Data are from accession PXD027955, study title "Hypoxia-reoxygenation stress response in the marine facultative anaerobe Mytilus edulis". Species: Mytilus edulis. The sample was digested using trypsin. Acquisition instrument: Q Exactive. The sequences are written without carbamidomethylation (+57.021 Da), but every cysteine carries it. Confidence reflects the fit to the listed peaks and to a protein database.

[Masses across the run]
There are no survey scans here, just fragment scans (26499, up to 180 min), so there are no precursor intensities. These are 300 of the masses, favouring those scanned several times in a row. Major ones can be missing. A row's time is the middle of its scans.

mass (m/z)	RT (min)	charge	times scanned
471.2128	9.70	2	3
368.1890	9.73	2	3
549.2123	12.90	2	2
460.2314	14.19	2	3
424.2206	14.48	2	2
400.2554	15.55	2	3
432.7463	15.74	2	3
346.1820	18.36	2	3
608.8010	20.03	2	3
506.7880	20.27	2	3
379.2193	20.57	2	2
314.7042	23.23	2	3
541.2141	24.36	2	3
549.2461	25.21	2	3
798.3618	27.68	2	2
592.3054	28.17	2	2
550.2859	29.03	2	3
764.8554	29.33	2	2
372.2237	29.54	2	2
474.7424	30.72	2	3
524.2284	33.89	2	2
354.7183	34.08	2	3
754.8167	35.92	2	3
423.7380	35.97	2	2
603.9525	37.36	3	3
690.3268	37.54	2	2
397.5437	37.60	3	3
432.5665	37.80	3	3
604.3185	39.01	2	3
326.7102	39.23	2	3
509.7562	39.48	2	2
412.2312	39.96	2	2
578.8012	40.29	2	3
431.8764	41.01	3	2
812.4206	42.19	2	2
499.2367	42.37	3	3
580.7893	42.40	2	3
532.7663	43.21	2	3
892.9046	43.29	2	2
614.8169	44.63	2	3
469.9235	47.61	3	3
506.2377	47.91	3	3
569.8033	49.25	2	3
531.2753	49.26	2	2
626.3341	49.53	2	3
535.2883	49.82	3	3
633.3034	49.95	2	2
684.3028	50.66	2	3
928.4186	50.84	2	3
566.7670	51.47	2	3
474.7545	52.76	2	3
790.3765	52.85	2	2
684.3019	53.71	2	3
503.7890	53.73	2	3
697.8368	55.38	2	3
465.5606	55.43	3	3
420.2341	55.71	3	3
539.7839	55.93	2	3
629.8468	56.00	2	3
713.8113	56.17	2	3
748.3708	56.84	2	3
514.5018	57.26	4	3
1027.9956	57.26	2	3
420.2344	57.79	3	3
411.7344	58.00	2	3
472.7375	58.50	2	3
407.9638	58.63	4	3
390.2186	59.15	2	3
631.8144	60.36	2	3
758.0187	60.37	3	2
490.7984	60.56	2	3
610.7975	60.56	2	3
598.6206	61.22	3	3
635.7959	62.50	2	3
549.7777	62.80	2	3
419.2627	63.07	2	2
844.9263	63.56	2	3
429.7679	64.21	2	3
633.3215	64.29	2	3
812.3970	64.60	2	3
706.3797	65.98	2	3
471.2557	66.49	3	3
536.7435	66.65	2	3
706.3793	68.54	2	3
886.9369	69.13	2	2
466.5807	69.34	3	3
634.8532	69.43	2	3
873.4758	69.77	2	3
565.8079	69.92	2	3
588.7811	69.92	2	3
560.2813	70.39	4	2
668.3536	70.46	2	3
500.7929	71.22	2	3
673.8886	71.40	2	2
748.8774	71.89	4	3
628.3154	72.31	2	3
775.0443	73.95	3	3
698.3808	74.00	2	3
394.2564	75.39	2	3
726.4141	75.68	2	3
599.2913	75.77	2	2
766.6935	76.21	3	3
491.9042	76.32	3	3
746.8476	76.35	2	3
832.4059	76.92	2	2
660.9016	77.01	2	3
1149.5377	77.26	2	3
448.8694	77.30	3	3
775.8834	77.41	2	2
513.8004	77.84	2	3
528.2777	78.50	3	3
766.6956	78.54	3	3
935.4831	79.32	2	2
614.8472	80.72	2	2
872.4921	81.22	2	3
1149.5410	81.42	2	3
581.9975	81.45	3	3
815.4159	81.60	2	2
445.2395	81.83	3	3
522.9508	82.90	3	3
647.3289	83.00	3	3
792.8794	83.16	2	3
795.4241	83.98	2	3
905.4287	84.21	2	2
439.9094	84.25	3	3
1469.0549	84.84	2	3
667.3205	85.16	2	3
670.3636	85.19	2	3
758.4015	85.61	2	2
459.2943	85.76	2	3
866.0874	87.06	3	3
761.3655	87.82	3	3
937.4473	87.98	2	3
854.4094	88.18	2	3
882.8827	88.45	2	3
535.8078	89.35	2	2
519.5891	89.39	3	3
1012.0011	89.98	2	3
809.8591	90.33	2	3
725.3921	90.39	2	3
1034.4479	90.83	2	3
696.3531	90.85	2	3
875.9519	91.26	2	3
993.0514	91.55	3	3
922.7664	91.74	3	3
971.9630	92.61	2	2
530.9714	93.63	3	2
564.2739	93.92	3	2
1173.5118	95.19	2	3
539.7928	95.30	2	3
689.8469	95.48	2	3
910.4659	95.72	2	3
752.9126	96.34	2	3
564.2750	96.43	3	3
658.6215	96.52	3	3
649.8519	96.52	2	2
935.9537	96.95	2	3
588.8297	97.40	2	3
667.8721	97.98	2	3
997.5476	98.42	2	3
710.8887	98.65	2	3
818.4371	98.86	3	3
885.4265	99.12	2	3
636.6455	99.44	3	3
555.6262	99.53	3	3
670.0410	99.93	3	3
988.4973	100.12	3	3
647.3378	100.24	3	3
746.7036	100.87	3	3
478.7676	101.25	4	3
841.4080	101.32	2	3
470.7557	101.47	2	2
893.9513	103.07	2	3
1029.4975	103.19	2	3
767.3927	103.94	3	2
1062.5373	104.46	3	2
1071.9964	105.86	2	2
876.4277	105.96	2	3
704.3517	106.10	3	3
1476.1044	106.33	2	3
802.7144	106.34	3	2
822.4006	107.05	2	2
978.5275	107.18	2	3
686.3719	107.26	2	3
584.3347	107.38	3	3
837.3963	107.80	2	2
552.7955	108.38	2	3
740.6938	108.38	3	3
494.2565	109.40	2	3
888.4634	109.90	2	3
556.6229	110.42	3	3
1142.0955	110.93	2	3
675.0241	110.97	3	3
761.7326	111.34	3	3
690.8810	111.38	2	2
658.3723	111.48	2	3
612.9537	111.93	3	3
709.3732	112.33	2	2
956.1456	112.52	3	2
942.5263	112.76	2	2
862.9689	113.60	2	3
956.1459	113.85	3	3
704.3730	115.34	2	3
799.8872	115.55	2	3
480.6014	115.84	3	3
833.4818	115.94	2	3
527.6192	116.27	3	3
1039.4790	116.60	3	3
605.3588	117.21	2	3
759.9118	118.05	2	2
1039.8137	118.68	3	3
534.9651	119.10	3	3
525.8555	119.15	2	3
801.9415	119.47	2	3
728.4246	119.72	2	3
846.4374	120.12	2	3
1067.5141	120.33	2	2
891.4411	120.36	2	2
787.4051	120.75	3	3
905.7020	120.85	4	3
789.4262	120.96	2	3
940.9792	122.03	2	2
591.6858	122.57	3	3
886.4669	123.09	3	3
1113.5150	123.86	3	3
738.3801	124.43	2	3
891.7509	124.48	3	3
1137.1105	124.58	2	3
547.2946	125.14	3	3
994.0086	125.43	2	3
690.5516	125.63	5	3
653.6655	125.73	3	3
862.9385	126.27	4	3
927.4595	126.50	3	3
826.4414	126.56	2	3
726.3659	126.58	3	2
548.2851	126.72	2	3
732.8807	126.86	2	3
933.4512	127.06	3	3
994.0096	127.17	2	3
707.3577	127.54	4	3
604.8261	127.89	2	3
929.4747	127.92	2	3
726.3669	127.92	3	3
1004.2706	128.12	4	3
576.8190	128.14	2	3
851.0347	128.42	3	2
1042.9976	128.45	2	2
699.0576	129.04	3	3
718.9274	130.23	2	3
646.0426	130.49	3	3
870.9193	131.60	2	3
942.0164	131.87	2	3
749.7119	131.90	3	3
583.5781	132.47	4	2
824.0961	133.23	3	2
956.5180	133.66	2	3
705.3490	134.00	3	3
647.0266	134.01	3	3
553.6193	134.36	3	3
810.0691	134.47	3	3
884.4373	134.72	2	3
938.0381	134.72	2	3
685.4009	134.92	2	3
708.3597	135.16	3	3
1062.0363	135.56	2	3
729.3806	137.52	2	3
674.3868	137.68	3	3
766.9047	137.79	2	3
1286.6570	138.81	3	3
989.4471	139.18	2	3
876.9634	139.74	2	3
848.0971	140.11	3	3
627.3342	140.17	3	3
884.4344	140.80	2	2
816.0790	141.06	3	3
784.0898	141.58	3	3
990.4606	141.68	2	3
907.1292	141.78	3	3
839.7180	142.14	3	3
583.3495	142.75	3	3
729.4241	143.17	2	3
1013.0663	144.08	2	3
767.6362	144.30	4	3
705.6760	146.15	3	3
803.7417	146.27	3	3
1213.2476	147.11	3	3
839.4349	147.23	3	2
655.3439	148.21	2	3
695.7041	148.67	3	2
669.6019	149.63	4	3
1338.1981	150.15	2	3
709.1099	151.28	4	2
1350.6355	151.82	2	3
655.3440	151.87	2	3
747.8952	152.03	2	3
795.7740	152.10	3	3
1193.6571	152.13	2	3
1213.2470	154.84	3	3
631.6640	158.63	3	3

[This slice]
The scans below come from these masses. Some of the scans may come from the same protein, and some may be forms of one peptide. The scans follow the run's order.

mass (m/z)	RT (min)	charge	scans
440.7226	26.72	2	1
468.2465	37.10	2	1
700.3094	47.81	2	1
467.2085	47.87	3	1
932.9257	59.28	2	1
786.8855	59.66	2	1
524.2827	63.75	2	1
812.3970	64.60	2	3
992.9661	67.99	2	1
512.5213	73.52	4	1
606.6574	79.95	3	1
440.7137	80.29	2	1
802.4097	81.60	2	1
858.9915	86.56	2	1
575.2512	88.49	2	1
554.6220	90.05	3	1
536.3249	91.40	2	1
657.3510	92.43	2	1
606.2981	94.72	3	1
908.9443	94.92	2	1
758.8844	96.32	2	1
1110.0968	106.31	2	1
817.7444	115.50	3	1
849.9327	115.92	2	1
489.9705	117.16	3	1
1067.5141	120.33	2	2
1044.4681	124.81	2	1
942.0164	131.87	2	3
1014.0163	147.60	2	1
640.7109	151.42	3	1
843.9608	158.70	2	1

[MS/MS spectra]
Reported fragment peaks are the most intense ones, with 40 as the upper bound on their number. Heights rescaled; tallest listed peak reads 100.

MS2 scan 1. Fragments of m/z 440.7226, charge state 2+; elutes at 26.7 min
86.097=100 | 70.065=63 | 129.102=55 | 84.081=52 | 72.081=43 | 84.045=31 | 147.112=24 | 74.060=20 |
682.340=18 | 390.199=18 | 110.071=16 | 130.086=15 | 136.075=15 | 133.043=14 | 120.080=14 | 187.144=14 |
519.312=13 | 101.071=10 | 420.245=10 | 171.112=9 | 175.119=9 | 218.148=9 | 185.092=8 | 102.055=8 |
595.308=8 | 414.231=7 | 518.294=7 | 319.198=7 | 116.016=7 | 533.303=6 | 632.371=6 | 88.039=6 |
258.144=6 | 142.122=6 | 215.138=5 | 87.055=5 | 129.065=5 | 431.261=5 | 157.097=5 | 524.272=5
Assignment: TPSATFEK
Posterior probability: 99%
Other possibilities: none in contention
Protein: Zinc transporter ZIP11 (MEDL_30421, A0A8S3S4H8)
Peaks accounted for:
y(1)	147.112
y(4)	524.272
y(5)	595.308
y(6)	682.340
y(7)++	390.199
y(1)-H2O	129.102
y(1)-NH3	130.086
a(1)	74.060
a(2)	171.112
a(3)	258.144
P immonium	70.065
E-H2O immonium	84.045
K-NH3 immonium	84.081
E immonium	102.055
F immonium	120.080

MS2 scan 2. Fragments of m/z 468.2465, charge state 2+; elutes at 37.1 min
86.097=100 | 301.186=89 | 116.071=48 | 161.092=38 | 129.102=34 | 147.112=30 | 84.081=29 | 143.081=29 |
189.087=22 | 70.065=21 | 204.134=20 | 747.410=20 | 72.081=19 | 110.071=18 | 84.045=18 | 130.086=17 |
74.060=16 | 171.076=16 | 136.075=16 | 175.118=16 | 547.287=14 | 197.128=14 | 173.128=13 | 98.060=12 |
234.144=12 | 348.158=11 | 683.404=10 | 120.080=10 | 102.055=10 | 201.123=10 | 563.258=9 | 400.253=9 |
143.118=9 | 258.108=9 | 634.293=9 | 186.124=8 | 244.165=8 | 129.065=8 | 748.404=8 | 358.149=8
Assignment: STSLM[Oxidation]VPGK
Posterior probability: 99%
Other possibilities: none in contention
Protein: Short-chain collagen C4 (MEDL_18867, A0A8S3R8F5)
Peaks accounted for:
y(1)	147.112
y(2)	204.134
y(3)	301.186
y(4)	400.253
y(5)	547.287
y(7)	747.410
b(2)	189.087
y(1)-H2O	129.102
y(1)-NH3	130.086
y(2)-H2O	186.124
y(7)-CH4SO	683.404
b(2)-H2O	171.076
b(3)-H2O	258.108
a(2)	161.092
int SL-CO	173.128
int VP	197.128
int SL	201.123
int SLM[Oxidation]	348.158
P immonium	70.065
V immonium	72.081
T immonium	74.060
K-NH3 immonium	84.081
L/I immonium	86.097

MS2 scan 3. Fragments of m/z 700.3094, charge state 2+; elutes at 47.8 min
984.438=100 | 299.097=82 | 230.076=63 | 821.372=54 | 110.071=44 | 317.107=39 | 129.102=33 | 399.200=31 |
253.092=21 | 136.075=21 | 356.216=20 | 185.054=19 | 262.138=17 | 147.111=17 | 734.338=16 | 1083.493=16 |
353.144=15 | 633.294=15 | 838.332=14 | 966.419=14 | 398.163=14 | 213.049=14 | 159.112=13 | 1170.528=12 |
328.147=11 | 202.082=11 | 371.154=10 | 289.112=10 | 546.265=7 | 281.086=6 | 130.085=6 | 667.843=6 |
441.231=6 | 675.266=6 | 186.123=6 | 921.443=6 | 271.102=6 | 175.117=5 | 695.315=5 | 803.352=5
Assignment: DNSVYSTSFHDK
Posterior probability: 99%
Other possibilities: none in contention
Protein: Short-chain collagen C4 (MEDL_18867, A0A8S3R8F5)
Peaks accounted for:
y(1)	147.111
y(2)	262.138
y(3)	399.200
y(4)	546.265
y(5)	633.294
y(6)	734.338
y(7)	821.372
y(8)	984.438
y(9)	1083.493
y(10)	1170.528
b(2)	230.076
b(3)	317.107
y(1)-H2O	129.102
y(1)-NH3	130.085
y(7)-H2O	803.352
y(8)-H2O	966.419
b(2)-NH3	213.049
b(3)-H2O	299.097
b(4)-H2O	398.163
a(2)	202.082
a(3)	289.112
int HD	253.092
H immonium	110.071
Y immonium	136.075

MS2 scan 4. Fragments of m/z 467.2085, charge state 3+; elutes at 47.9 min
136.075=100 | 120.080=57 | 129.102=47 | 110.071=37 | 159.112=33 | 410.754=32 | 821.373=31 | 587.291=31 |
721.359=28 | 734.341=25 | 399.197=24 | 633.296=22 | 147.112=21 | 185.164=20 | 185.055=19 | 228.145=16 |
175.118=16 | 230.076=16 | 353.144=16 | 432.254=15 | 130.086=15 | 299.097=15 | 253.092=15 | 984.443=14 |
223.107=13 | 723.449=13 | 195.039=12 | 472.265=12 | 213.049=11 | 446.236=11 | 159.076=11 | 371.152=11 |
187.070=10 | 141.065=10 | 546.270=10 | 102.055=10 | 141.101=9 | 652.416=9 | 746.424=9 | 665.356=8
Same neutral mass as scan 3, in a different charge state and at about the same time. Shared peaks include scan 3's b(2), y(1), y(3), y(4), y(5), y(6), y(7) and y(8).
Assignment: DNSVYSTSFHDK
Posterior probability: 99%
Other possibilities: none in contention
Protein: Short-chain collagen C4 (MEDL_18867, A0A8S3R8F5)
Peaks accounted for:
y(1)	147.112
y(3)	399.197
y(4)	546.270
y(5)	633.296
y(6)	734.341
y(7)	821.373
y(8)	984.443
b(2)	230.076
y(1)-H2O	129.102
y(1)-NH3	130.086
b(2)-NH3	213.049
b(3)-H2O	299.097
int HD	253.092
H immonium	110.071
F immonium	120.080
Y immonium	136.075

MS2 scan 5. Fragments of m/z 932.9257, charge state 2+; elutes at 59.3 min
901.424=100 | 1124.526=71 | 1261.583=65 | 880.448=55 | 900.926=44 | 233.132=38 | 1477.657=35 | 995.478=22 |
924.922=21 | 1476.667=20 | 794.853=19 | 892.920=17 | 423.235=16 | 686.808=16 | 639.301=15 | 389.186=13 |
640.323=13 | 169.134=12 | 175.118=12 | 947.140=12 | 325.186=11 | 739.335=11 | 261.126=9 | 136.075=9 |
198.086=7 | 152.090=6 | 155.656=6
Assignment: M[Oxidation]IQSQHEDLQSEFTR
Posterior probability: 99%
Other possibilities: none in contention
Protein: GOLIM4 (MEDL_21314, A0A8S3RGA0)
Peaks accounted for:
y(1)	175.118
y(3)	423.235
y(5)	639.301
y(7)	880.448
y(8)	995.478
y(9)	1124.526
y(10)	1261.583
y(12)	1476.667
b(2)	261.126
b(3)	389.186
y(11)-NH3++	686.808
b(3)-CH4SO	325.186
a(2)	233.132
p-CH4SO++	900.926

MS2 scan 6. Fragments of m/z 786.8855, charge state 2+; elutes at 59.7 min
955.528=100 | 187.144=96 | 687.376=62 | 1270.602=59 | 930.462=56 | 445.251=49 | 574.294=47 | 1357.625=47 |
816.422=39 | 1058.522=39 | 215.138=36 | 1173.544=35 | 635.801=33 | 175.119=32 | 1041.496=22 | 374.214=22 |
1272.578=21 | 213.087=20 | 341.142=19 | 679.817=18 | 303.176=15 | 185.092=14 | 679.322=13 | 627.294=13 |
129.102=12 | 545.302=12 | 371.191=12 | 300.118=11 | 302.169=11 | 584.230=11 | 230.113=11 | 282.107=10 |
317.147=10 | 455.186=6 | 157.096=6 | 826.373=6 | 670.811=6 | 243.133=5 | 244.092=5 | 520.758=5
Assignment: TISPDQNELEAAQR via the M+1 peak
Posterior probability: 99%
Other possibilities: none in contention
Protein: KPNB1 (MEDL_46187, A0A8S3TQ48)
Peaks accounted for:
y(1)	175.119
y(2)	303.176
y(3)	374.214
y(4)	445.251
y(5)	574.294
y(6)	687.376
y(7)	816.422
y(8)	930.462
y(9)	1058.522
y(10)	1173.544
y(11)	1270.602
y(11)++	635.801
y(12)	1357.625
y(12)++	679.322
b(2)	215.138
b(3)	302.169
y(9)-NH3	1041.496
y(9)-H2O++	520.758
y(11)-NH3++	627.294
y(12)-NH3++	670.811
a(2)	187.144
int SP-CO	157.096
int SP	185.092
int PD	213.087
int EL	243.133
int DQ	244.092
int SPD-H2O	282.107
int SPD	300.118
int PDQ	341.142
int PDQN	455.186
int PDQNE	584.230

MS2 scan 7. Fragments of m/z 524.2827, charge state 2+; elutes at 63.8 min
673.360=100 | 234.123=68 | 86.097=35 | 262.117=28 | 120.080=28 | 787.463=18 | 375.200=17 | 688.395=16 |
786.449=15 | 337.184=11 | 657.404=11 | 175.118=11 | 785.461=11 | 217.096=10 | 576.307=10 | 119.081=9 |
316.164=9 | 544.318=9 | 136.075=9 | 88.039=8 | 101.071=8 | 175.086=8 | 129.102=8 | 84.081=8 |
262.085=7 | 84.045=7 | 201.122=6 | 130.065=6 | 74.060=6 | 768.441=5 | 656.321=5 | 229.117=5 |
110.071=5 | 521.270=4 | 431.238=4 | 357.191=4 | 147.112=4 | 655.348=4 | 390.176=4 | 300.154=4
Assignment: NFIPGSVTGR
Posterior probability: 90%
Other possibilities: none in contention
Protein: Integrin beta (MEDL_31257, A0A8S3S6M3)
Peaks accounted for:
y(1)	175.118
y(6)	576.307
y(7)	673.360
y(7)++	337.184
y(8)	786.449
b(2)	262.117
b(3)	375.200
y(7)-H2O	655.348
b(3)-H2O	357.191
a(2)	234.123
int VT	201.122
T immonium	74.060
L/I immonium	86.097
F immonium	120.080

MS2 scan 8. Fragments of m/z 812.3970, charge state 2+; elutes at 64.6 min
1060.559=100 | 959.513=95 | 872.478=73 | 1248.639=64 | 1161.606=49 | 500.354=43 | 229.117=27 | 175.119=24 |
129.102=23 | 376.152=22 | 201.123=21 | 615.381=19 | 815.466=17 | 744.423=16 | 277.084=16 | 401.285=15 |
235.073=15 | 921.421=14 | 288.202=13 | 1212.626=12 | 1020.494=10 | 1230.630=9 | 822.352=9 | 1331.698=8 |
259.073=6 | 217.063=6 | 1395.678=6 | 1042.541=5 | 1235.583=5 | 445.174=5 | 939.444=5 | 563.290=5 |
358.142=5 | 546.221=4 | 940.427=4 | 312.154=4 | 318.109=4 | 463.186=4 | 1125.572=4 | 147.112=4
Assignment: VEM[Oxidation]STTSGAEDVIIR
Posterior probability: 99%
Other possibilities: none in contention
Protein: Integrin beta (MEDL_31257, A0A8S3S6M3)
Peaks accounted for:
y(1)	175.119
y(2)	288.202
y(3)	401.285
y(4)	500.354
y(5)	615.381
y(6)	744.423
y(7)	815.466
y(8)	872.478
y(9)	959.513
y(10)	1060.559
y(11)	1161.606
y(12)	1248.639
y(13)	1395.678
b(2)	229.117
b(3)	376.152
b(4)	463.186
y(10)-H2O	1042.541
y(12)-H2O	1230.630
b(3)-CH4SO	312.154
b(3)-H2O	358.142
b(4)-H2O	445.174
b(5)-H2O	546.221
a(2)	201.123
int M[Oxidation]S-H2O	217.063
int M[Oxidation]S	235.073
int EM[Oxidation]-H2O	259.073
int EM[Oxidation]	277.084

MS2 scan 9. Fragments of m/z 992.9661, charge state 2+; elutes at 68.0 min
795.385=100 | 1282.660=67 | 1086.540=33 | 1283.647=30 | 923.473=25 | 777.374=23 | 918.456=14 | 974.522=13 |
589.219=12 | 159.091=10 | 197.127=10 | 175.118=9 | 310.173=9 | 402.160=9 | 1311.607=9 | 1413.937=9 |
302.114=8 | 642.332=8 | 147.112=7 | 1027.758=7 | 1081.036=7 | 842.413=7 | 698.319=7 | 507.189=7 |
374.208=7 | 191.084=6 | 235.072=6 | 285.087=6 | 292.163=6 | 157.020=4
Assignment: WDTGENPVYKPATSEYK
Posterior probability: 99%
Other possibilities: none in contention
Protein: Integrin beta (MEDL_31257, A0A8S3S6M3)
Peaks accounted for:
y(1)	147.112
y(2)	310.173
y(6)	698.319
y(7)	795.385
y(8)	923.473
y(9)	1086.540
y(11)	1282.660
y(15)++	842.413
b(2)	302.114
b(5)	589.219
y(2)-H2O	292.163
y(7)-H2O	777.374
int PV	197.127
int TGEN	402.160
W immonium	159.091

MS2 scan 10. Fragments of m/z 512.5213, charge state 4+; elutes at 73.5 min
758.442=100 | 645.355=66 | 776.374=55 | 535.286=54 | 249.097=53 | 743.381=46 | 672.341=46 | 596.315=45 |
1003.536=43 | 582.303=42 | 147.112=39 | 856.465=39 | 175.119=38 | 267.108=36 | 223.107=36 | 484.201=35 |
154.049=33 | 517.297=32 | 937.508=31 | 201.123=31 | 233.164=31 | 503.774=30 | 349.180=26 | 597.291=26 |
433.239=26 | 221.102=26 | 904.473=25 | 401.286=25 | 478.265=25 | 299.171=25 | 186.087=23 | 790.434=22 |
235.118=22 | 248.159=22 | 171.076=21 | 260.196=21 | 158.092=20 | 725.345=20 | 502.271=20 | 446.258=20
Assignment: QEKDLEISSLKDEVANTK
Posterior probability: 90%
Other possibilities: none in contention
Protein: GOLIM4 (MEDL_21314, A0A8S3RGA0)
Peaks accounted for:
y(1)	147.112
y(2)	248.159
y(4)	433.239
y(7)	776.374
y(8)	904.473
y(11)++	596.315
b(4)-NH3	484.201
b(5)-NH3	597.291
b(6)-H2O	725.345

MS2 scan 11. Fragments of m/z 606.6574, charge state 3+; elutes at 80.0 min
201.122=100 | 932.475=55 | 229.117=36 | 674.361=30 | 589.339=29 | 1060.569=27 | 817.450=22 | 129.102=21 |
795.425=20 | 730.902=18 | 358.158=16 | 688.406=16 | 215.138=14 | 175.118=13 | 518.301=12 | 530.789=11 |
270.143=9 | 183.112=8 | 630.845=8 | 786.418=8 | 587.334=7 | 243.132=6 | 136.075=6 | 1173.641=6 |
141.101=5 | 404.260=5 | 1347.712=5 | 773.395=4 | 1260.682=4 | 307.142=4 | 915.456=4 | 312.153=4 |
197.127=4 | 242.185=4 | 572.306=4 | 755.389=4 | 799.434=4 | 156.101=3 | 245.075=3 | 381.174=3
Assignment: DLEISSLKDEVANTKR
Posterior probability: 99%
Other possibilities: none in contention
Protein: GOLIM4 (MEDL_21314, A0A8S3RGA0)
Peaks accounted for:
y(1)	175.118
y(3)	404.260
y(4)	518.301
y(5)	589.339
y(6)	688.406
y(7)	817.450
y(8)	932.475
y(9)	1060.569
y(9)++	530.789
y(10)	1173.641
y(10)++	587.334
y(11)	1260.682
y(11)++	630.845
y(12)	1347.712
y(12)++	674.361
y(13)++	730.902
y(14)++	795.425
b(2)	229.117
b(3)	358.158
y(5)-NH3	572.306
y(7)-H2O	799.434
y(8)-NH3	915.456
y(14)-H2O++	786.418
a(2)	201.122
int LE-CO	215.138
int LK	242.185
int LE	243.132
int DE	245.075

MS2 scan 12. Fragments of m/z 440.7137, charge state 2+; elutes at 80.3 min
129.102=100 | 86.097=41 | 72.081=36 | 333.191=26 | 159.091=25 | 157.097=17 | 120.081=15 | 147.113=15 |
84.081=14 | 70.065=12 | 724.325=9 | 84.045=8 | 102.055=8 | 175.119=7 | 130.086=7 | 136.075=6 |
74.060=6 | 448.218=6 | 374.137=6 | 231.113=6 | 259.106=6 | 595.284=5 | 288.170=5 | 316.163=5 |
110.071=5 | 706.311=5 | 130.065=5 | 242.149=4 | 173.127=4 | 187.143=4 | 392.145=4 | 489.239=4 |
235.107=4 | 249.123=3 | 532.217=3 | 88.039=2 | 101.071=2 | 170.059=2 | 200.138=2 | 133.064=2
Assignment: GVEFDWK
Posterior probability: 99%
Other possibilities: none in contention
Protein: BOS complex subunit TMEM147 (MEDL_12640, A0A8S3QSM8)
Peaks accounted for:
y(1)	147.113
y(2)	333.191
y(3)	448.218
y(4)	595.284
y(5)	724.325
b(2)	157.097
y(1)-NH3	130.086
y(2)-NH3	316.163
y(5)-H2O	706.311
a(2)	129.102
int EFD	392.145
V immonium	72.081
E-H2O immonium	84.045
K-NH3 immonium	84.081
D immonium	88.039
E immonium	102.055
F immonium	120.081
W immonium	159.091

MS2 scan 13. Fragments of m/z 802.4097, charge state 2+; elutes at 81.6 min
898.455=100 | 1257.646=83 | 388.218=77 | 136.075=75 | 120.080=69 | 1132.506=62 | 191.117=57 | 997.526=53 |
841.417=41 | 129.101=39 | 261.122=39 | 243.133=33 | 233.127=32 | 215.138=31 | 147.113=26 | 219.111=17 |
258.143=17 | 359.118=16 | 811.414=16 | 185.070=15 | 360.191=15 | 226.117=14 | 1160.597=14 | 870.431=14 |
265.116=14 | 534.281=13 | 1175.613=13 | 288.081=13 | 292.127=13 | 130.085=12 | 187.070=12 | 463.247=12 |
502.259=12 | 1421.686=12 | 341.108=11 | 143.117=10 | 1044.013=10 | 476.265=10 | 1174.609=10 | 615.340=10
Assignment: AFQPYVGPELNPGSK
Posterior probability: 99%
Other possibilities: none in contention
Protein: Choline dehydrogenase (MEDL_67507, A0A8S3VEU1)
Peaks accounted for:
y(1)	147.113
y(4)	388.218
y(5)	502.259
y(6)	615.340
y(9)	898.455
y(10)	997.526
y(11)	1160.597
y(12)	1257.646
b(2)	219.111
y(1)-H2O	129.101
y(1)-NH3	130.085
a(2)	191.117
int EL-CO	215.138
int QP	226.117
int PY-CO	233.127
int EL	243.133
int PY	261.122
int PYV	360.191
F immonium	120.080
Y immonium	136.075

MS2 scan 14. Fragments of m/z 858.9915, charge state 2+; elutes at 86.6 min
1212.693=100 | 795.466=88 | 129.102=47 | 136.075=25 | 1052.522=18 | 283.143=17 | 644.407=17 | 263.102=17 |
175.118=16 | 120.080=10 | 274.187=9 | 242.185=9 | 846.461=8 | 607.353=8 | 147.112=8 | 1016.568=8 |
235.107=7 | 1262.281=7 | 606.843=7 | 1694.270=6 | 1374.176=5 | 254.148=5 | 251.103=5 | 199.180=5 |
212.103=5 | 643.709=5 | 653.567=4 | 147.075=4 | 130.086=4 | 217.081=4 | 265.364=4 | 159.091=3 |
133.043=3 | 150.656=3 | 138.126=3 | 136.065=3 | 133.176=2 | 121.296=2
Assignment: FDIKPVGLSDKLEVR via the M+1 peak
Posterior probability: 99%
Other possibilities: none in contention
Protein: Integrin beta (MEDL_31257, A0A8S3S6M3)
Peaks accounted for:
y(1)	175.118
y(2)	274.187
y(5)	644.407
y(7)	846.461
y(9)	1016.568
y(11)	1212.693
y(11)++	606.843
b(2)	263.102
a(2)	235.107
int PVG	254.148
F immonium	120.080

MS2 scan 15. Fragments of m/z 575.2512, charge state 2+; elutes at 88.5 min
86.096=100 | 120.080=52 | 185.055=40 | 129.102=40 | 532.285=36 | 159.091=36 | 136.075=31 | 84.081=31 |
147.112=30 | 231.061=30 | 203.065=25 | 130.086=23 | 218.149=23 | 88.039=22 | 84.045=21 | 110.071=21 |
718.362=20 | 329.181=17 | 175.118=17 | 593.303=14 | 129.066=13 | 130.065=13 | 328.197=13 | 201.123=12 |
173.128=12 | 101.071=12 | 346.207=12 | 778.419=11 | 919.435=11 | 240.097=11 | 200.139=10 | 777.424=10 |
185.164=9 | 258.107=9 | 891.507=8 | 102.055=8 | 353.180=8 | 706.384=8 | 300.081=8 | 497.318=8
Assignment: DDSNWWQAK
Posterior probability: 99%
Other possibilities: none in contention
Protein: Glutathione synthetase (MEDL_14301, A0A8S3QSP1)
Peaks accounted for:
y(1)	147.112
y(2)	218.149
y(3)	346.207
y(4)	532.285
y(5)	718.362
y(7)	919.435
b(2)	231.061
y(1)-H2O	129.102
y(1)-NH3	130.086
y(2)-H2O	200.139
y(2)-NH3	201.123
y(3)-H2O	328.197
y(3)-NH3	329.181
b(3)-H2O	300.081
a(1)	88.039
a(2)	203.065
Q-NH3 immonium	84.045
K-NH3 immonium	84.081
Q immonium	101.071
W immonium	159.091

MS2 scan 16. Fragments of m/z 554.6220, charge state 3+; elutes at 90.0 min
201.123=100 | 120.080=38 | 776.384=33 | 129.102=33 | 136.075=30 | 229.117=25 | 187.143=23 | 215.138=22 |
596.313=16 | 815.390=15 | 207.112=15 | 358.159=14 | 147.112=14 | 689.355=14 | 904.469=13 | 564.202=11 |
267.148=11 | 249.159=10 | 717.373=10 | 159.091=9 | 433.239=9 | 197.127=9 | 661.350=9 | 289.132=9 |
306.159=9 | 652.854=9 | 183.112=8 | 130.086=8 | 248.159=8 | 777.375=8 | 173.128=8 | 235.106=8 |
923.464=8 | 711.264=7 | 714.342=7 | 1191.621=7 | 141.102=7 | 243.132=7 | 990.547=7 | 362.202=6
Against scan 11, this peptide measures about 156.11 Da lighter. Shared peaks include scan 11's b(2) and b(3). Shifted by that mass: that scan's y(3) to 248.159 (y(2) here), y(4) to 362.202 (y(3) here), y(5) to 433.239 (y(4) here), y(7) to 661.350 (y(6) here), y(9) to 904.469 (y(8) here).
Assignment: DLEISSLKDEVANTK
Posterior probability: 99%
Other possibilities: none in contention
Protein: GOLIM4 (MEDL_21314, A0A8S3RGA0)
Peaks accounted for:
y(1)	147.112
y(2)	248.159
y(3)	362.202
y(4)	433.239
y(6)	661.350
y(8)	904.469
y(11)	1191.621
y(11)++	596.313
y(12)++	652.854
y(13)++	717.373
b(2)	229.117
b(3)	358.159
y(1)-H2O	129.102
y(1)-NH3	130.086
a(2)	201.123
int LE-CO	215.138
int LE	243.132

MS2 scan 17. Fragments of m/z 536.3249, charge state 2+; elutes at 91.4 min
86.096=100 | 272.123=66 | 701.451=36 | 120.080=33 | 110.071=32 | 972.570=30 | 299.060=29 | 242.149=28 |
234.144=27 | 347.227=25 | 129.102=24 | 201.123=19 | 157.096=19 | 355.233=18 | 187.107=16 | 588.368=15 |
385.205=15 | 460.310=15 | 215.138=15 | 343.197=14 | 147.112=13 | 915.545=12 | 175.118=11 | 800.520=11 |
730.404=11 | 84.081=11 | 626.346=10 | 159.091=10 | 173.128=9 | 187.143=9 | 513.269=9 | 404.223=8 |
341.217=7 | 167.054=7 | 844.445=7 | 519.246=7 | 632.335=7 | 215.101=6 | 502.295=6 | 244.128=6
Assignment: VGDVLQIISK
Posterior probability: 99%
Other possibilities: none in contention
Protein: Glutathione synthetase (MEDL_14301, A0A8S3QSP1)
Peaks accounted for:
y(1)	147.112
y(2)	234.144
y(3)	347.227
y(4)	460.310
y(5)	588.368
y(6)	701.451
y(7)	800.520
y(8)	915.545
y(9)	972.570
b(2)	157.096
b(3)	272.123
a(2)	129.102
a(3)	244.128
int IS-CO	173.128
int DV-CO	187.107
int IS	201.123
int DV	215.101
int LQ	242.149
int VLQ	341.217
int LQI	355.233
int GDVL	385.205
K-NH3 immonium	84.081
L/I immonium	86.096

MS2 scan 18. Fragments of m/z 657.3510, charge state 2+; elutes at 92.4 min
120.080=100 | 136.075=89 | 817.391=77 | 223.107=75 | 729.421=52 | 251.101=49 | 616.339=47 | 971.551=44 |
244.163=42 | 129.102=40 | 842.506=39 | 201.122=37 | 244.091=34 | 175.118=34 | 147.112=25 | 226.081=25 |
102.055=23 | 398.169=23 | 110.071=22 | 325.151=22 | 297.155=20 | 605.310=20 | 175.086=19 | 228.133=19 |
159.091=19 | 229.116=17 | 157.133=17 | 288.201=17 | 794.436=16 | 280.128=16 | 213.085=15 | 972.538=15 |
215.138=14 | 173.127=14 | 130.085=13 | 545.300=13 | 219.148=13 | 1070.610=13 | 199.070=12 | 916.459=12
Assignment: ENVELLAQELR
Posterior probability: 90%
Other possibilities: none in contention
Protein: Vacuolar protein sorting-associated protein 45 (MEDL_27866, A0A8S3RYV7)
Peaks accounted for:
y(1)	175.118
y(2)	288.201
y(4)	545.300
y(5)	616.339
y(6)	729.421
y(7)	842.506
y(8)	971.551
y(9)	1070.610
b(2)	244.091
b(2)-H2O	226.081
b(3)-H2O	325.151
a(1)	102.055
Probably mixed in: SYFVPDLSEEK (2+, m/z 657.31): y(1) 147.112, b(2) 251.101, b(3) 398.169, y(5) 605.310, y(7) 817.391, y(8) 916.459

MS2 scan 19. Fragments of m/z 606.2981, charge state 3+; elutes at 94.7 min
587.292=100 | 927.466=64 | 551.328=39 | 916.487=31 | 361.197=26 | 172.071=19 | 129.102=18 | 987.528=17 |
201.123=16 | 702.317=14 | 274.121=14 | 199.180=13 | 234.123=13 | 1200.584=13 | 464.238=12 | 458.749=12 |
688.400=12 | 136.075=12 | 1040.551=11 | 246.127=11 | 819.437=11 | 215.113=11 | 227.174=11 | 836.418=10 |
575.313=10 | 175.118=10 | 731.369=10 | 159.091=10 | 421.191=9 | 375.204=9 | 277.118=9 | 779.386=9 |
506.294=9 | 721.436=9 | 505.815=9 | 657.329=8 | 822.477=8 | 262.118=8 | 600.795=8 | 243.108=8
Assignment: GGGANFLCLPKDPEWR
Posterior probability: 99%
Other possibilities: none in contention
Protein: Short-chain collagen C4 (MEDL_18867, A0A8S3R8F5)
Peaks accounted for:
y(1)	175.118
y(2)	361.197
y(4)	587.292
y(5)	702.317
y(7)	927.466
y(7)++	464.238
y(8)	1040.551
y(9)	1200.584
y(9)++	600.795
y(10)++	657.329
b(3)	172.071
b(4)	243.108
a(4)	215.113
int NF-CO	234.123
int LC-CO	246.127
int NF	262.118
int LC	274.121
int NFL	375.204
int FLC	421.191
W immonium	159.091

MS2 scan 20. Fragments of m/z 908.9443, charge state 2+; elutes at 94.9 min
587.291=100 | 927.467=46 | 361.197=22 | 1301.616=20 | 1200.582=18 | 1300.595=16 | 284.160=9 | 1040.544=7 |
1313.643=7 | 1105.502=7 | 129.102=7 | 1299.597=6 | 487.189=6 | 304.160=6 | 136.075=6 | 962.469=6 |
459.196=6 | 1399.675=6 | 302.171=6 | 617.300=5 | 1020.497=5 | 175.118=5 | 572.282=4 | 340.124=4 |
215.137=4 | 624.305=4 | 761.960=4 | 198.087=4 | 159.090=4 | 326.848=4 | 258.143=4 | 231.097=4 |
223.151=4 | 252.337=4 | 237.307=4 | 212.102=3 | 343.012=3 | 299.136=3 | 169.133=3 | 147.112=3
The same neutral mass as scan 19, at another charge and at about the same time. The peaks in common include scan 19's y(1), y(2), y(4), y(7), y(8) and y(9).
Assignment: GGGANFLCLPKDPEWR
Posterior probability: 90%
Other possibilities: none in contention
Protein: Short-chain collagen C4 (MEDL_18867, A0A8S3R8F5)
Peaks accounted for:
y(1)	175.118
y(2)	361.197
y(4)	587.291
y(7)	927.467
y(8)	1040.544
y(9)	1200.582
y(10)	1313.643
b(7)	617.300
b(5)-NH3	340.124
b(6)-NH3	487.189
W immonium	159.090

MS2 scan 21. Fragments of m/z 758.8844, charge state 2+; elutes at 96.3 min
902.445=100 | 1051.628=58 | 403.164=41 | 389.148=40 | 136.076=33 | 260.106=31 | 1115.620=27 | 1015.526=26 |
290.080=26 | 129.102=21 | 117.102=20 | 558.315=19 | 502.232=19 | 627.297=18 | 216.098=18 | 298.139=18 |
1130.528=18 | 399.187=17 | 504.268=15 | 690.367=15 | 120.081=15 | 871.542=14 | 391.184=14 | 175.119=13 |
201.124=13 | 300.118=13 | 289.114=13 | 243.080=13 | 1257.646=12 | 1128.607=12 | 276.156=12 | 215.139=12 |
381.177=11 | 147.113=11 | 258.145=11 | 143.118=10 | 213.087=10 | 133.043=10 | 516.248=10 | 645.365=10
Assignment: VCELLPDSVIDEK
Posterior probability: 99%
Other possibilities: none in contention
Protein: KPNB1 (MEDL_46187, A0A8S3TQ48)
Peaks accounted for:
y(1)	147.113
y(2)	276.156
y(3)	391.184
y(4)	504.268
y(6)	690.367
y(8)	902.445
y(9)	1015.526
y(10)	1128.607
y(11)	1257.646
b(2)	260.106
b(3)	389.148
b(4)	502.232
y(1)-H2O	129.102
y(2)-H2O	258.145
int PDS	300.118
int PDSV	399.187
int CEL	403.164
int CELL	516.248
int PDSVID	627.297
C(cam) immonium	133.043

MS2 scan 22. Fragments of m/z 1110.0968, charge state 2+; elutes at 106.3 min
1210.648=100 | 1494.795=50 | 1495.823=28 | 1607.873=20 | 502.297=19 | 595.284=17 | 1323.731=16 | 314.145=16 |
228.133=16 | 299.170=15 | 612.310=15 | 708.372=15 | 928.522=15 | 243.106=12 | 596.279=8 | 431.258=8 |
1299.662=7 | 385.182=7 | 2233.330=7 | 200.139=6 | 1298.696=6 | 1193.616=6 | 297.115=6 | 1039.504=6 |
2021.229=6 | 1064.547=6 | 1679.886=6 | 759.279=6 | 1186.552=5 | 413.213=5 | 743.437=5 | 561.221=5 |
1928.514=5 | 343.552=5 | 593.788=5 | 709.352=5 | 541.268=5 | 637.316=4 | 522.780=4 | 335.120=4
Assignment: NLANQAIGNLPNAANQLAGNIK
Posterior probability: 99%
Other possibilities: none in contention
Protein: GOLIM4 (MEDL_21314, A0A8S3RGA0)
Peaks accounted for:
y(4)	431.258
y(5)	502.297
y(7)	743.437
y(9)	928.522
y(12)	1210.648
y(13)	1323.731
y(15)	1494.795
y(16)	1607.873
b(2)	228.133
b(3)	299.170
b(4)	413.213
b(5)	541.268
b(6)	612.310
y(12)-NH3	1193.616
b(6)-NH3	595.284
b(7)-NH3	708.372
a(2)	200.139
int NQ	243.106
int ANQ	314.145
int ANQA	385.182
int PNAANQ	596.279

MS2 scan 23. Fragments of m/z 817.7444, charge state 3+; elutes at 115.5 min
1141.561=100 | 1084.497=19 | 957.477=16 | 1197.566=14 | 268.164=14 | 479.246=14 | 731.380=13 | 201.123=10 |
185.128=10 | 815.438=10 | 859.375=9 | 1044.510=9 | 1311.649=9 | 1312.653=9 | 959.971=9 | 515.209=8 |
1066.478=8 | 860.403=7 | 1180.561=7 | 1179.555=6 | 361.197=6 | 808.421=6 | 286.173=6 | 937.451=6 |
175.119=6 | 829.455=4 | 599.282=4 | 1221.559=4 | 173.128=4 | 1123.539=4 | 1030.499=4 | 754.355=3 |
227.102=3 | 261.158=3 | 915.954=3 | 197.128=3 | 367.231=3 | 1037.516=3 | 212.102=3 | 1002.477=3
Assignment: VGTSPNSTDPAGLIPSPELQEWR
Posterior probability: 90%
Other possibilities: none in contention
Protein: Glutathione synthetase (MEDL_14301, A0A8S3QSP1)
Peaks accounted for:
y(1)	175.119
y(2)	361.197
y(5)	731.380
y(7)	957.477
y(7)++	479.246
y(8)	1044.510
y(9)	1141.561
b(9)	859.375
b(12)	1084.497
b(13)	1197.566
y(9)-H2O	1123.539
b(12)-H2O	1066.478
b(13)-H2O	1179.555
b(13)-NH3	1180.561
int PN	212.102
int PE	227.102
int PNSTD	515.209

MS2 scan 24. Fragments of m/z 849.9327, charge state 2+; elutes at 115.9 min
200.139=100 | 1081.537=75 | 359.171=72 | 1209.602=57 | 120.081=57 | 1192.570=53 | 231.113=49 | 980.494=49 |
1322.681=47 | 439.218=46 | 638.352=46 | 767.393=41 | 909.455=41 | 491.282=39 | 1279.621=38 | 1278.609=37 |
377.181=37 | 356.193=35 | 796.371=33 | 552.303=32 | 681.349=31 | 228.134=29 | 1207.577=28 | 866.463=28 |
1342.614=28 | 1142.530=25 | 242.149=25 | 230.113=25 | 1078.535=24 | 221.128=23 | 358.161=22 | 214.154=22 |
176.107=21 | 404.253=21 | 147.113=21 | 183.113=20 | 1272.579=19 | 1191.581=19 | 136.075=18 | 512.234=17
Assignment: FTQIQTALDELYEK
Posterior probability: 99%
Other possibilities: none in contention
Protein: Short-chain collagen C4 (MEDL_18867, A0A8S3R8F5)
Peaks accounted for:
y(1)	147.113
y(3)	439.218
y(4)	552.303
y(5)	681.349
y(6)	796.371
y(7)	909.455
y(8)	980.494
y(9)	1081.537
y(10)	1209.602
y(11)	1322.681
b(3)	377.181
y(10)-H2O	1191.581
y(10)-NH3	1192.570
y(13)-H2O++	767.393
b(2)-H2O	231.113
b(3)-H2O	359.171
a(2)	221.128
int QI-CO	214.154
int TQ	230.113
int QI	242.149
int LDE	358.161
F immonium	120.081
Y immonium	136.075
Probably mixed in: NIQAEEM[Oxidation]VEFSSGLK (2+, m/z 849.41): b(2) 228.134, b(3) 356.193, y(4) 404.253, y(5) 491.282, y(6) 638.352, y(8) 866.463, y(12) 1342.614

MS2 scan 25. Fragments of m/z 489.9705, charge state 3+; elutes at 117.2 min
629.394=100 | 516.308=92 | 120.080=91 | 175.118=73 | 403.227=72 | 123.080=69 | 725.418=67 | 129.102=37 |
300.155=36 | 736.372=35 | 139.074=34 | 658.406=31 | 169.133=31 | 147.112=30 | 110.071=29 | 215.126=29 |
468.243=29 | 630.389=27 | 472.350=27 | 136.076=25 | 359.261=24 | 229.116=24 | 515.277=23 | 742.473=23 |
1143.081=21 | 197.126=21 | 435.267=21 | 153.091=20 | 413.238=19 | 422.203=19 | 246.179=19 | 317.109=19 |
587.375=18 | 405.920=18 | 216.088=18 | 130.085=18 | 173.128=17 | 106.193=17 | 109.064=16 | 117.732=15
Assignment: KTDVAPILLILDR via the M+1 peak
Posterior probability: 99%
Other possibilities: none in contention
Protein: Vacuolar protein sorting-associated protein 45 (MEDL_27866, A0A8S3RYV7)
Peaks accounted for:
y(1)	175.118
y(3)	403.227
y(4)	516.308
y(5)	629.394
y(6)	742.473
b(5)	515.277
b(7)	725.418

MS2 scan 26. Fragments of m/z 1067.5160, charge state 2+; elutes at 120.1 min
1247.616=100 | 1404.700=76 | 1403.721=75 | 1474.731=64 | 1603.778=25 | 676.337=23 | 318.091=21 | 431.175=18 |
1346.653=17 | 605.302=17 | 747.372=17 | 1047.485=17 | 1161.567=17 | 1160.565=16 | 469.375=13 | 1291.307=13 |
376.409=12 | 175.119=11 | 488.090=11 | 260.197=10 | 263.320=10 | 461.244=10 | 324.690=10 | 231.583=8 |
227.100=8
Assignment: not identified

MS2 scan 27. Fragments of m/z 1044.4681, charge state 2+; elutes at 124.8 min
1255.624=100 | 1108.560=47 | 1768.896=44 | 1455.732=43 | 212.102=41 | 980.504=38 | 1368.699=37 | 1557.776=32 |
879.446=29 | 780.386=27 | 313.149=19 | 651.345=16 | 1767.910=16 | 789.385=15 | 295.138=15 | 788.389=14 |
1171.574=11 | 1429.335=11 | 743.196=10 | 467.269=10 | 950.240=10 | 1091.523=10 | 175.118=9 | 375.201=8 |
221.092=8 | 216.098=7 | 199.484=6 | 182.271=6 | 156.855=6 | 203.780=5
Assignment: no reliable match
Part of the spectrum fits: YGVPNTSLFQTVELYEAR (2+, m/z 1044.03): y(1) 175.118, b(2) 221.092, y(3) 375.201, y(5) 651.345, y(6) 780.386, y(8) 980.504, y(9) 1108.560, y(10) 1255.624

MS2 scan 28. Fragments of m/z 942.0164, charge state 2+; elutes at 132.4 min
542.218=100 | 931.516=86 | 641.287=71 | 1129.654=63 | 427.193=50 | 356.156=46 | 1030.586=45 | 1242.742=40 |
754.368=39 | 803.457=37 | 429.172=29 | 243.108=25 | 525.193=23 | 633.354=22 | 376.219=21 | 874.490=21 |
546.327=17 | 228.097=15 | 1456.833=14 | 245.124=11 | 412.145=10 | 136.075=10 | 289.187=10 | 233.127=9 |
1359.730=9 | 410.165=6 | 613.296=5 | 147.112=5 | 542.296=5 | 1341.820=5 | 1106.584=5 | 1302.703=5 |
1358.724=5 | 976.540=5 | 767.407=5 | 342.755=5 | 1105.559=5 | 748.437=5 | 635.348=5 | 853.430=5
Assignment: no reliable match

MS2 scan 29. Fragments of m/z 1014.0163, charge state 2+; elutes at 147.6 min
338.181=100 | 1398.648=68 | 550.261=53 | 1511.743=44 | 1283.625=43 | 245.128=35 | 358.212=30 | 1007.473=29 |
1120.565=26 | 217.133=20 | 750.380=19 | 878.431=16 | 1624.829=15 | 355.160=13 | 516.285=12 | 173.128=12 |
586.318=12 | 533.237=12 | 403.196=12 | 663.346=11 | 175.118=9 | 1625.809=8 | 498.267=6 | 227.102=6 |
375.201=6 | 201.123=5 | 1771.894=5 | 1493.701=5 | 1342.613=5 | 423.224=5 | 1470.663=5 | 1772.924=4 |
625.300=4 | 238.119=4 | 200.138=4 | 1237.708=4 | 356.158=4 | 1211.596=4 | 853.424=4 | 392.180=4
Assignment: ASPFLIDYIEQSIPDYR
Posterior probability: 90%
Other possibilities: none in contention
Protein: Ribose-phosphate pyrophosphokinase N-terminal domain-containing protein (MEDL_17092, A0A8S3R6Y6)
Peaks accounted for:
y(1)	175.118
y(2)	338.181
y(4)	550.261
y(5)	663.346
y(6)	750.380
y(7)	878.431
y(8)	1007.473
y(9)	1120.565
y(10)	1283.625
y(11)	1398.648
y(12)	1511.743
y(13)	1624.829
y(14)	1771.894
b(4)	403.196
b(5)	516.285
y(4)-NH3	533.237
y(12)-H2O	1493.701
b(3)-H2O	238.119
b(5)-H2O	498.267
a(4)	375.201
int SI-CO	173.128
int SI	201.123
int PF-CO	217.133
int PF	245.128
int PFL	358.212
int IDY	392.180

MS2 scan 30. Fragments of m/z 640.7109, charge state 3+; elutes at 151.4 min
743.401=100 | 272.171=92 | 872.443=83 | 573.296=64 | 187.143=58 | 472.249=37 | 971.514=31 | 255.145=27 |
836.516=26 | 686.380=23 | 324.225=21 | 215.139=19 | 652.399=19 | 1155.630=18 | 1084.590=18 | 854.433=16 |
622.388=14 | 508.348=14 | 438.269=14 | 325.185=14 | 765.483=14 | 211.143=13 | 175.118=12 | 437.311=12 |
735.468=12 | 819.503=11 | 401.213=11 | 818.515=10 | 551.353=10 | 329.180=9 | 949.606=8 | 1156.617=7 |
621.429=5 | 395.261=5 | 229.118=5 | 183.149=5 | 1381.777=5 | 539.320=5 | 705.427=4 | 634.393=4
Assignment: TLNPLLIALVEGLTAEPR
Posterior probability: 99%
Other possibilities: none in contention
Protein: KPNB1 (MEDL_46187, A0A8S3TQ48)
Peaks accounted for:
y(1)	175.118
y(2)	272.171
y(3)	401.213
y(4)	472.249
y(5)	573.296
y(6)	686.380
y(7)	743.401
y(8)	872.443
y(9)	971.514
y(10)	1084.590
y(11)	1155.630
b(2)	215.139
b(3)	329.180
b(5)	539.320
b(6)	652.399
b(7)	765.483
b(8)	836.516
b(9)	949.606
y(2)-NH3	255.145
y(8)-H2O	854.433
b(6)-H2O	634.393
b(8)-H2O	818.515
a(2)	187.143
int PL-CO	183.149
int PL	211.143
int VE	229.118
int PLL	324.225
int LNP	325.185
int PLLI	437.311
int LNPL	438.269
int PLLIA	508.348
int PLLIAL	621.429

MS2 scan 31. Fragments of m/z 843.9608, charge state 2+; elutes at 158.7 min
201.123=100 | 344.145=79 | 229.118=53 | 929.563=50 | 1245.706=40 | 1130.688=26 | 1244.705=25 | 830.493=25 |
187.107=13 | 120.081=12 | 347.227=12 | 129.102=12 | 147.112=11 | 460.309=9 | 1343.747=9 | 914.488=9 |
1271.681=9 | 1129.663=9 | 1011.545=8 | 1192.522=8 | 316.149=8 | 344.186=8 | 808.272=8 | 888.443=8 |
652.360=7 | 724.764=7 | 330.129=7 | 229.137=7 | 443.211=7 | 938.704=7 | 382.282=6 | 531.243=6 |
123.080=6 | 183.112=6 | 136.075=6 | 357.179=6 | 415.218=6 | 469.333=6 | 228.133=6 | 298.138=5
Assignment: DLDVDSIVEQLLSIK
Posterior probability: 99%
Other possibilities: none in contention
Protein: Serine/threonine-protein phosphatase (MEDL_66696, A0A8S3VF21)
Peaks accounted for:
y(1)	147.112
y(3)	347.227
y(4)	460.309
y(7)	830.493
y(8)	929.563
y(11)	1244.705
b(2)	229.118
b(3)	344.145
b(4)	443.211
y(1)-H2O	129.102
a(2)	201.123
a(3)	316.149
a(4)	415.218
int DVD	330.129

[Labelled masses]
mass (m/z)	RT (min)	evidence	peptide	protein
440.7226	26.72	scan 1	TPSATFEK	Zinc transporter ZIP11 (A0A8S3S4H8)
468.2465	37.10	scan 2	STSLM[Oxidation]VPGK	Short-chain collagen C4 (A0A8S3R8F5)
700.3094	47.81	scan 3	DNSVYSTSFHDK	Short-chain collagen C4 (A0A8S3R8F5)
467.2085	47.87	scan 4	DNSVYSTSFHDK	Short-chain collagen C4 (A0A8S3R8F5)
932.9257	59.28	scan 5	M[Oxidation]IQSQHEDLQSEFTR	GOLIM4 (A0A8S3RGA0)
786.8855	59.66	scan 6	TISPDQNELEAAQR via the M+1 peak	KPNB1 (A0A8S3TQ48)
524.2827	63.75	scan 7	NFIPGSVTGR	Integrin beta (A0A8S3S6M3)
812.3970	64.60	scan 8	VEM[Oxidation]STTSGAEDVIIR	Integrin beta (A0A8S3S6M3)
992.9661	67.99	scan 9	WDTGENPVYKPATSEYK	Integrin beta (A0A8S3S6M3)
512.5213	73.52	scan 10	QEKDLEISSLKDEVANTK	GOLIM4 (A0A8S3RGA0)
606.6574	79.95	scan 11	DLEISSLKDEVANTKR	GOLIM4 (A0A8S3RGA0)
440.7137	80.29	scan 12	GVEFDWK	BOS complex subunit TMEM147 (A0A8S3QSM8)
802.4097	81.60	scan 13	AFQPYVGPELNPGSK	Choline dehydrogenase (A0A8S3VEU1)
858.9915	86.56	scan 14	FDIKPVGLSDKLEVR via the M+1 peak	Integrin beta (A0A8S3S6M3)
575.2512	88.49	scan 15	DDSNWWQAK	Glutathione synthetase (A0A8S3QSP1)
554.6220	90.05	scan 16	DLEISSLKDEVANTK	GOLIM4 (A0A8S3RGA0)
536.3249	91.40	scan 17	VGDVLQIISK	Glutathione synthetase (A0A8S3QSP1)
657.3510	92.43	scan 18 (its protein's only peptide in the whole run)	ENVELLAQELR	Vacuolar protein sorting-associated protein 45 (A0A8S3RYV7) (rests on one peptide)
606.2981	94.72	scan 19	GGGANFLCLPKDPEWR	Short-chain collagen C4 (A0A8S3R8F5)
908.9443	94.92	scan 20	GGGANFLCLPKDPEWR	Short-chain collagen C4 (A0A8S3R8F5)
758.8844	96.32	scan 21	VCELLPDSVIDEK	KPNB1 (A0A8S3TQ48)
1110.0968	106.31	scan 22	NLANQAIGNLPNAANQLAGNIK	GOLIM4 (A0A8S3RGA0)
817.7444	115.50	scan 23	VGTSPNSTDPAGLIPSPELQEWR	Glutathione synthetase (A0A8S3QSP1)
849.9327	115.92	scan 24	FTQIQTALDELYEK	Short-chain collagen C4 (A0A8S3R8F5)
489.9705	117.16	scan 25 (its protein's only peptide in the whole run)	KTDVAPILLILDR via the M+1 peak	Vacuolar protein sorting-associated protein 45 (A0A8S3RYV7) (rests on one peptide)
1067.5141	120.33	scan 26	no label	-
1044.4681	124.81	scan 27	no label	-
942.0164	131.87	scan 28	no label	-
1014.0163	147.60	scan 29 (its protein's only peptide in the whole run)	ASPFLIDYIEQSIPDYR	Ribose-phosphate pyrophosphokinase N-terminal domain-containing protein (A0A8S3R6Y6) (rests on one peptide)
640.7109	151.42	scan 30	TLNPLLIALVEGLTAEPR	KPNB1 (A0A8S3TQ48)
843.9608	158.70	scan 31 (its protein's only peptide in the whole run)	DLDVDSIVEQLLSIK	Serine/threonine-protein phosphatase (A0A8S3VF21) (rests on one peptide)

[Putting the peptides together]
- Scans 2, 3, 4, 19, 20 and 24: 4 peptides of Short-chain collagen C4 (MEDL_18867, A0A8S3R8F5). These scans cover residues 118-131, 174-189, 211-222 and 235-243 of its 322 residues.
- Scans 5, 10, 11, 16 and 22: 5 peptides of GOLIM4 (MEDL_21314, A0A8S3RGA0). These scans cover residues 90-104, 132-150 and 262-283 of its 553 residues.
- Scans 6, 21 and 30: 3 peptides of KPNB1 (MEDL_46187, A0A8S3TQ48). These scans cover residues 10-23 and 442-472 of its 862 residues.
- Scans 7, 8, 9 and 14: 4 peptides of Integrin beta (MEDL_31257, A0A8S3S6M3). These scans cover residues 84-93, 116-130, 179-193 and 513-529 of its 536 residues.
- Scans 15, 17 and 23: 3 peptides of Glutathione synthetase (MEDL_14301, A0A8S3QSP1). These scans cover residues 488-506 and 508-530 of its 557 residues.
- Scans 18 and 25: 2 peptides of Vacuolar protein sorting-associated protein 45 (MEDL_27866, A0A8S3RYV7). These scans cover residues 64-74 and 170-182 of its 529 residues.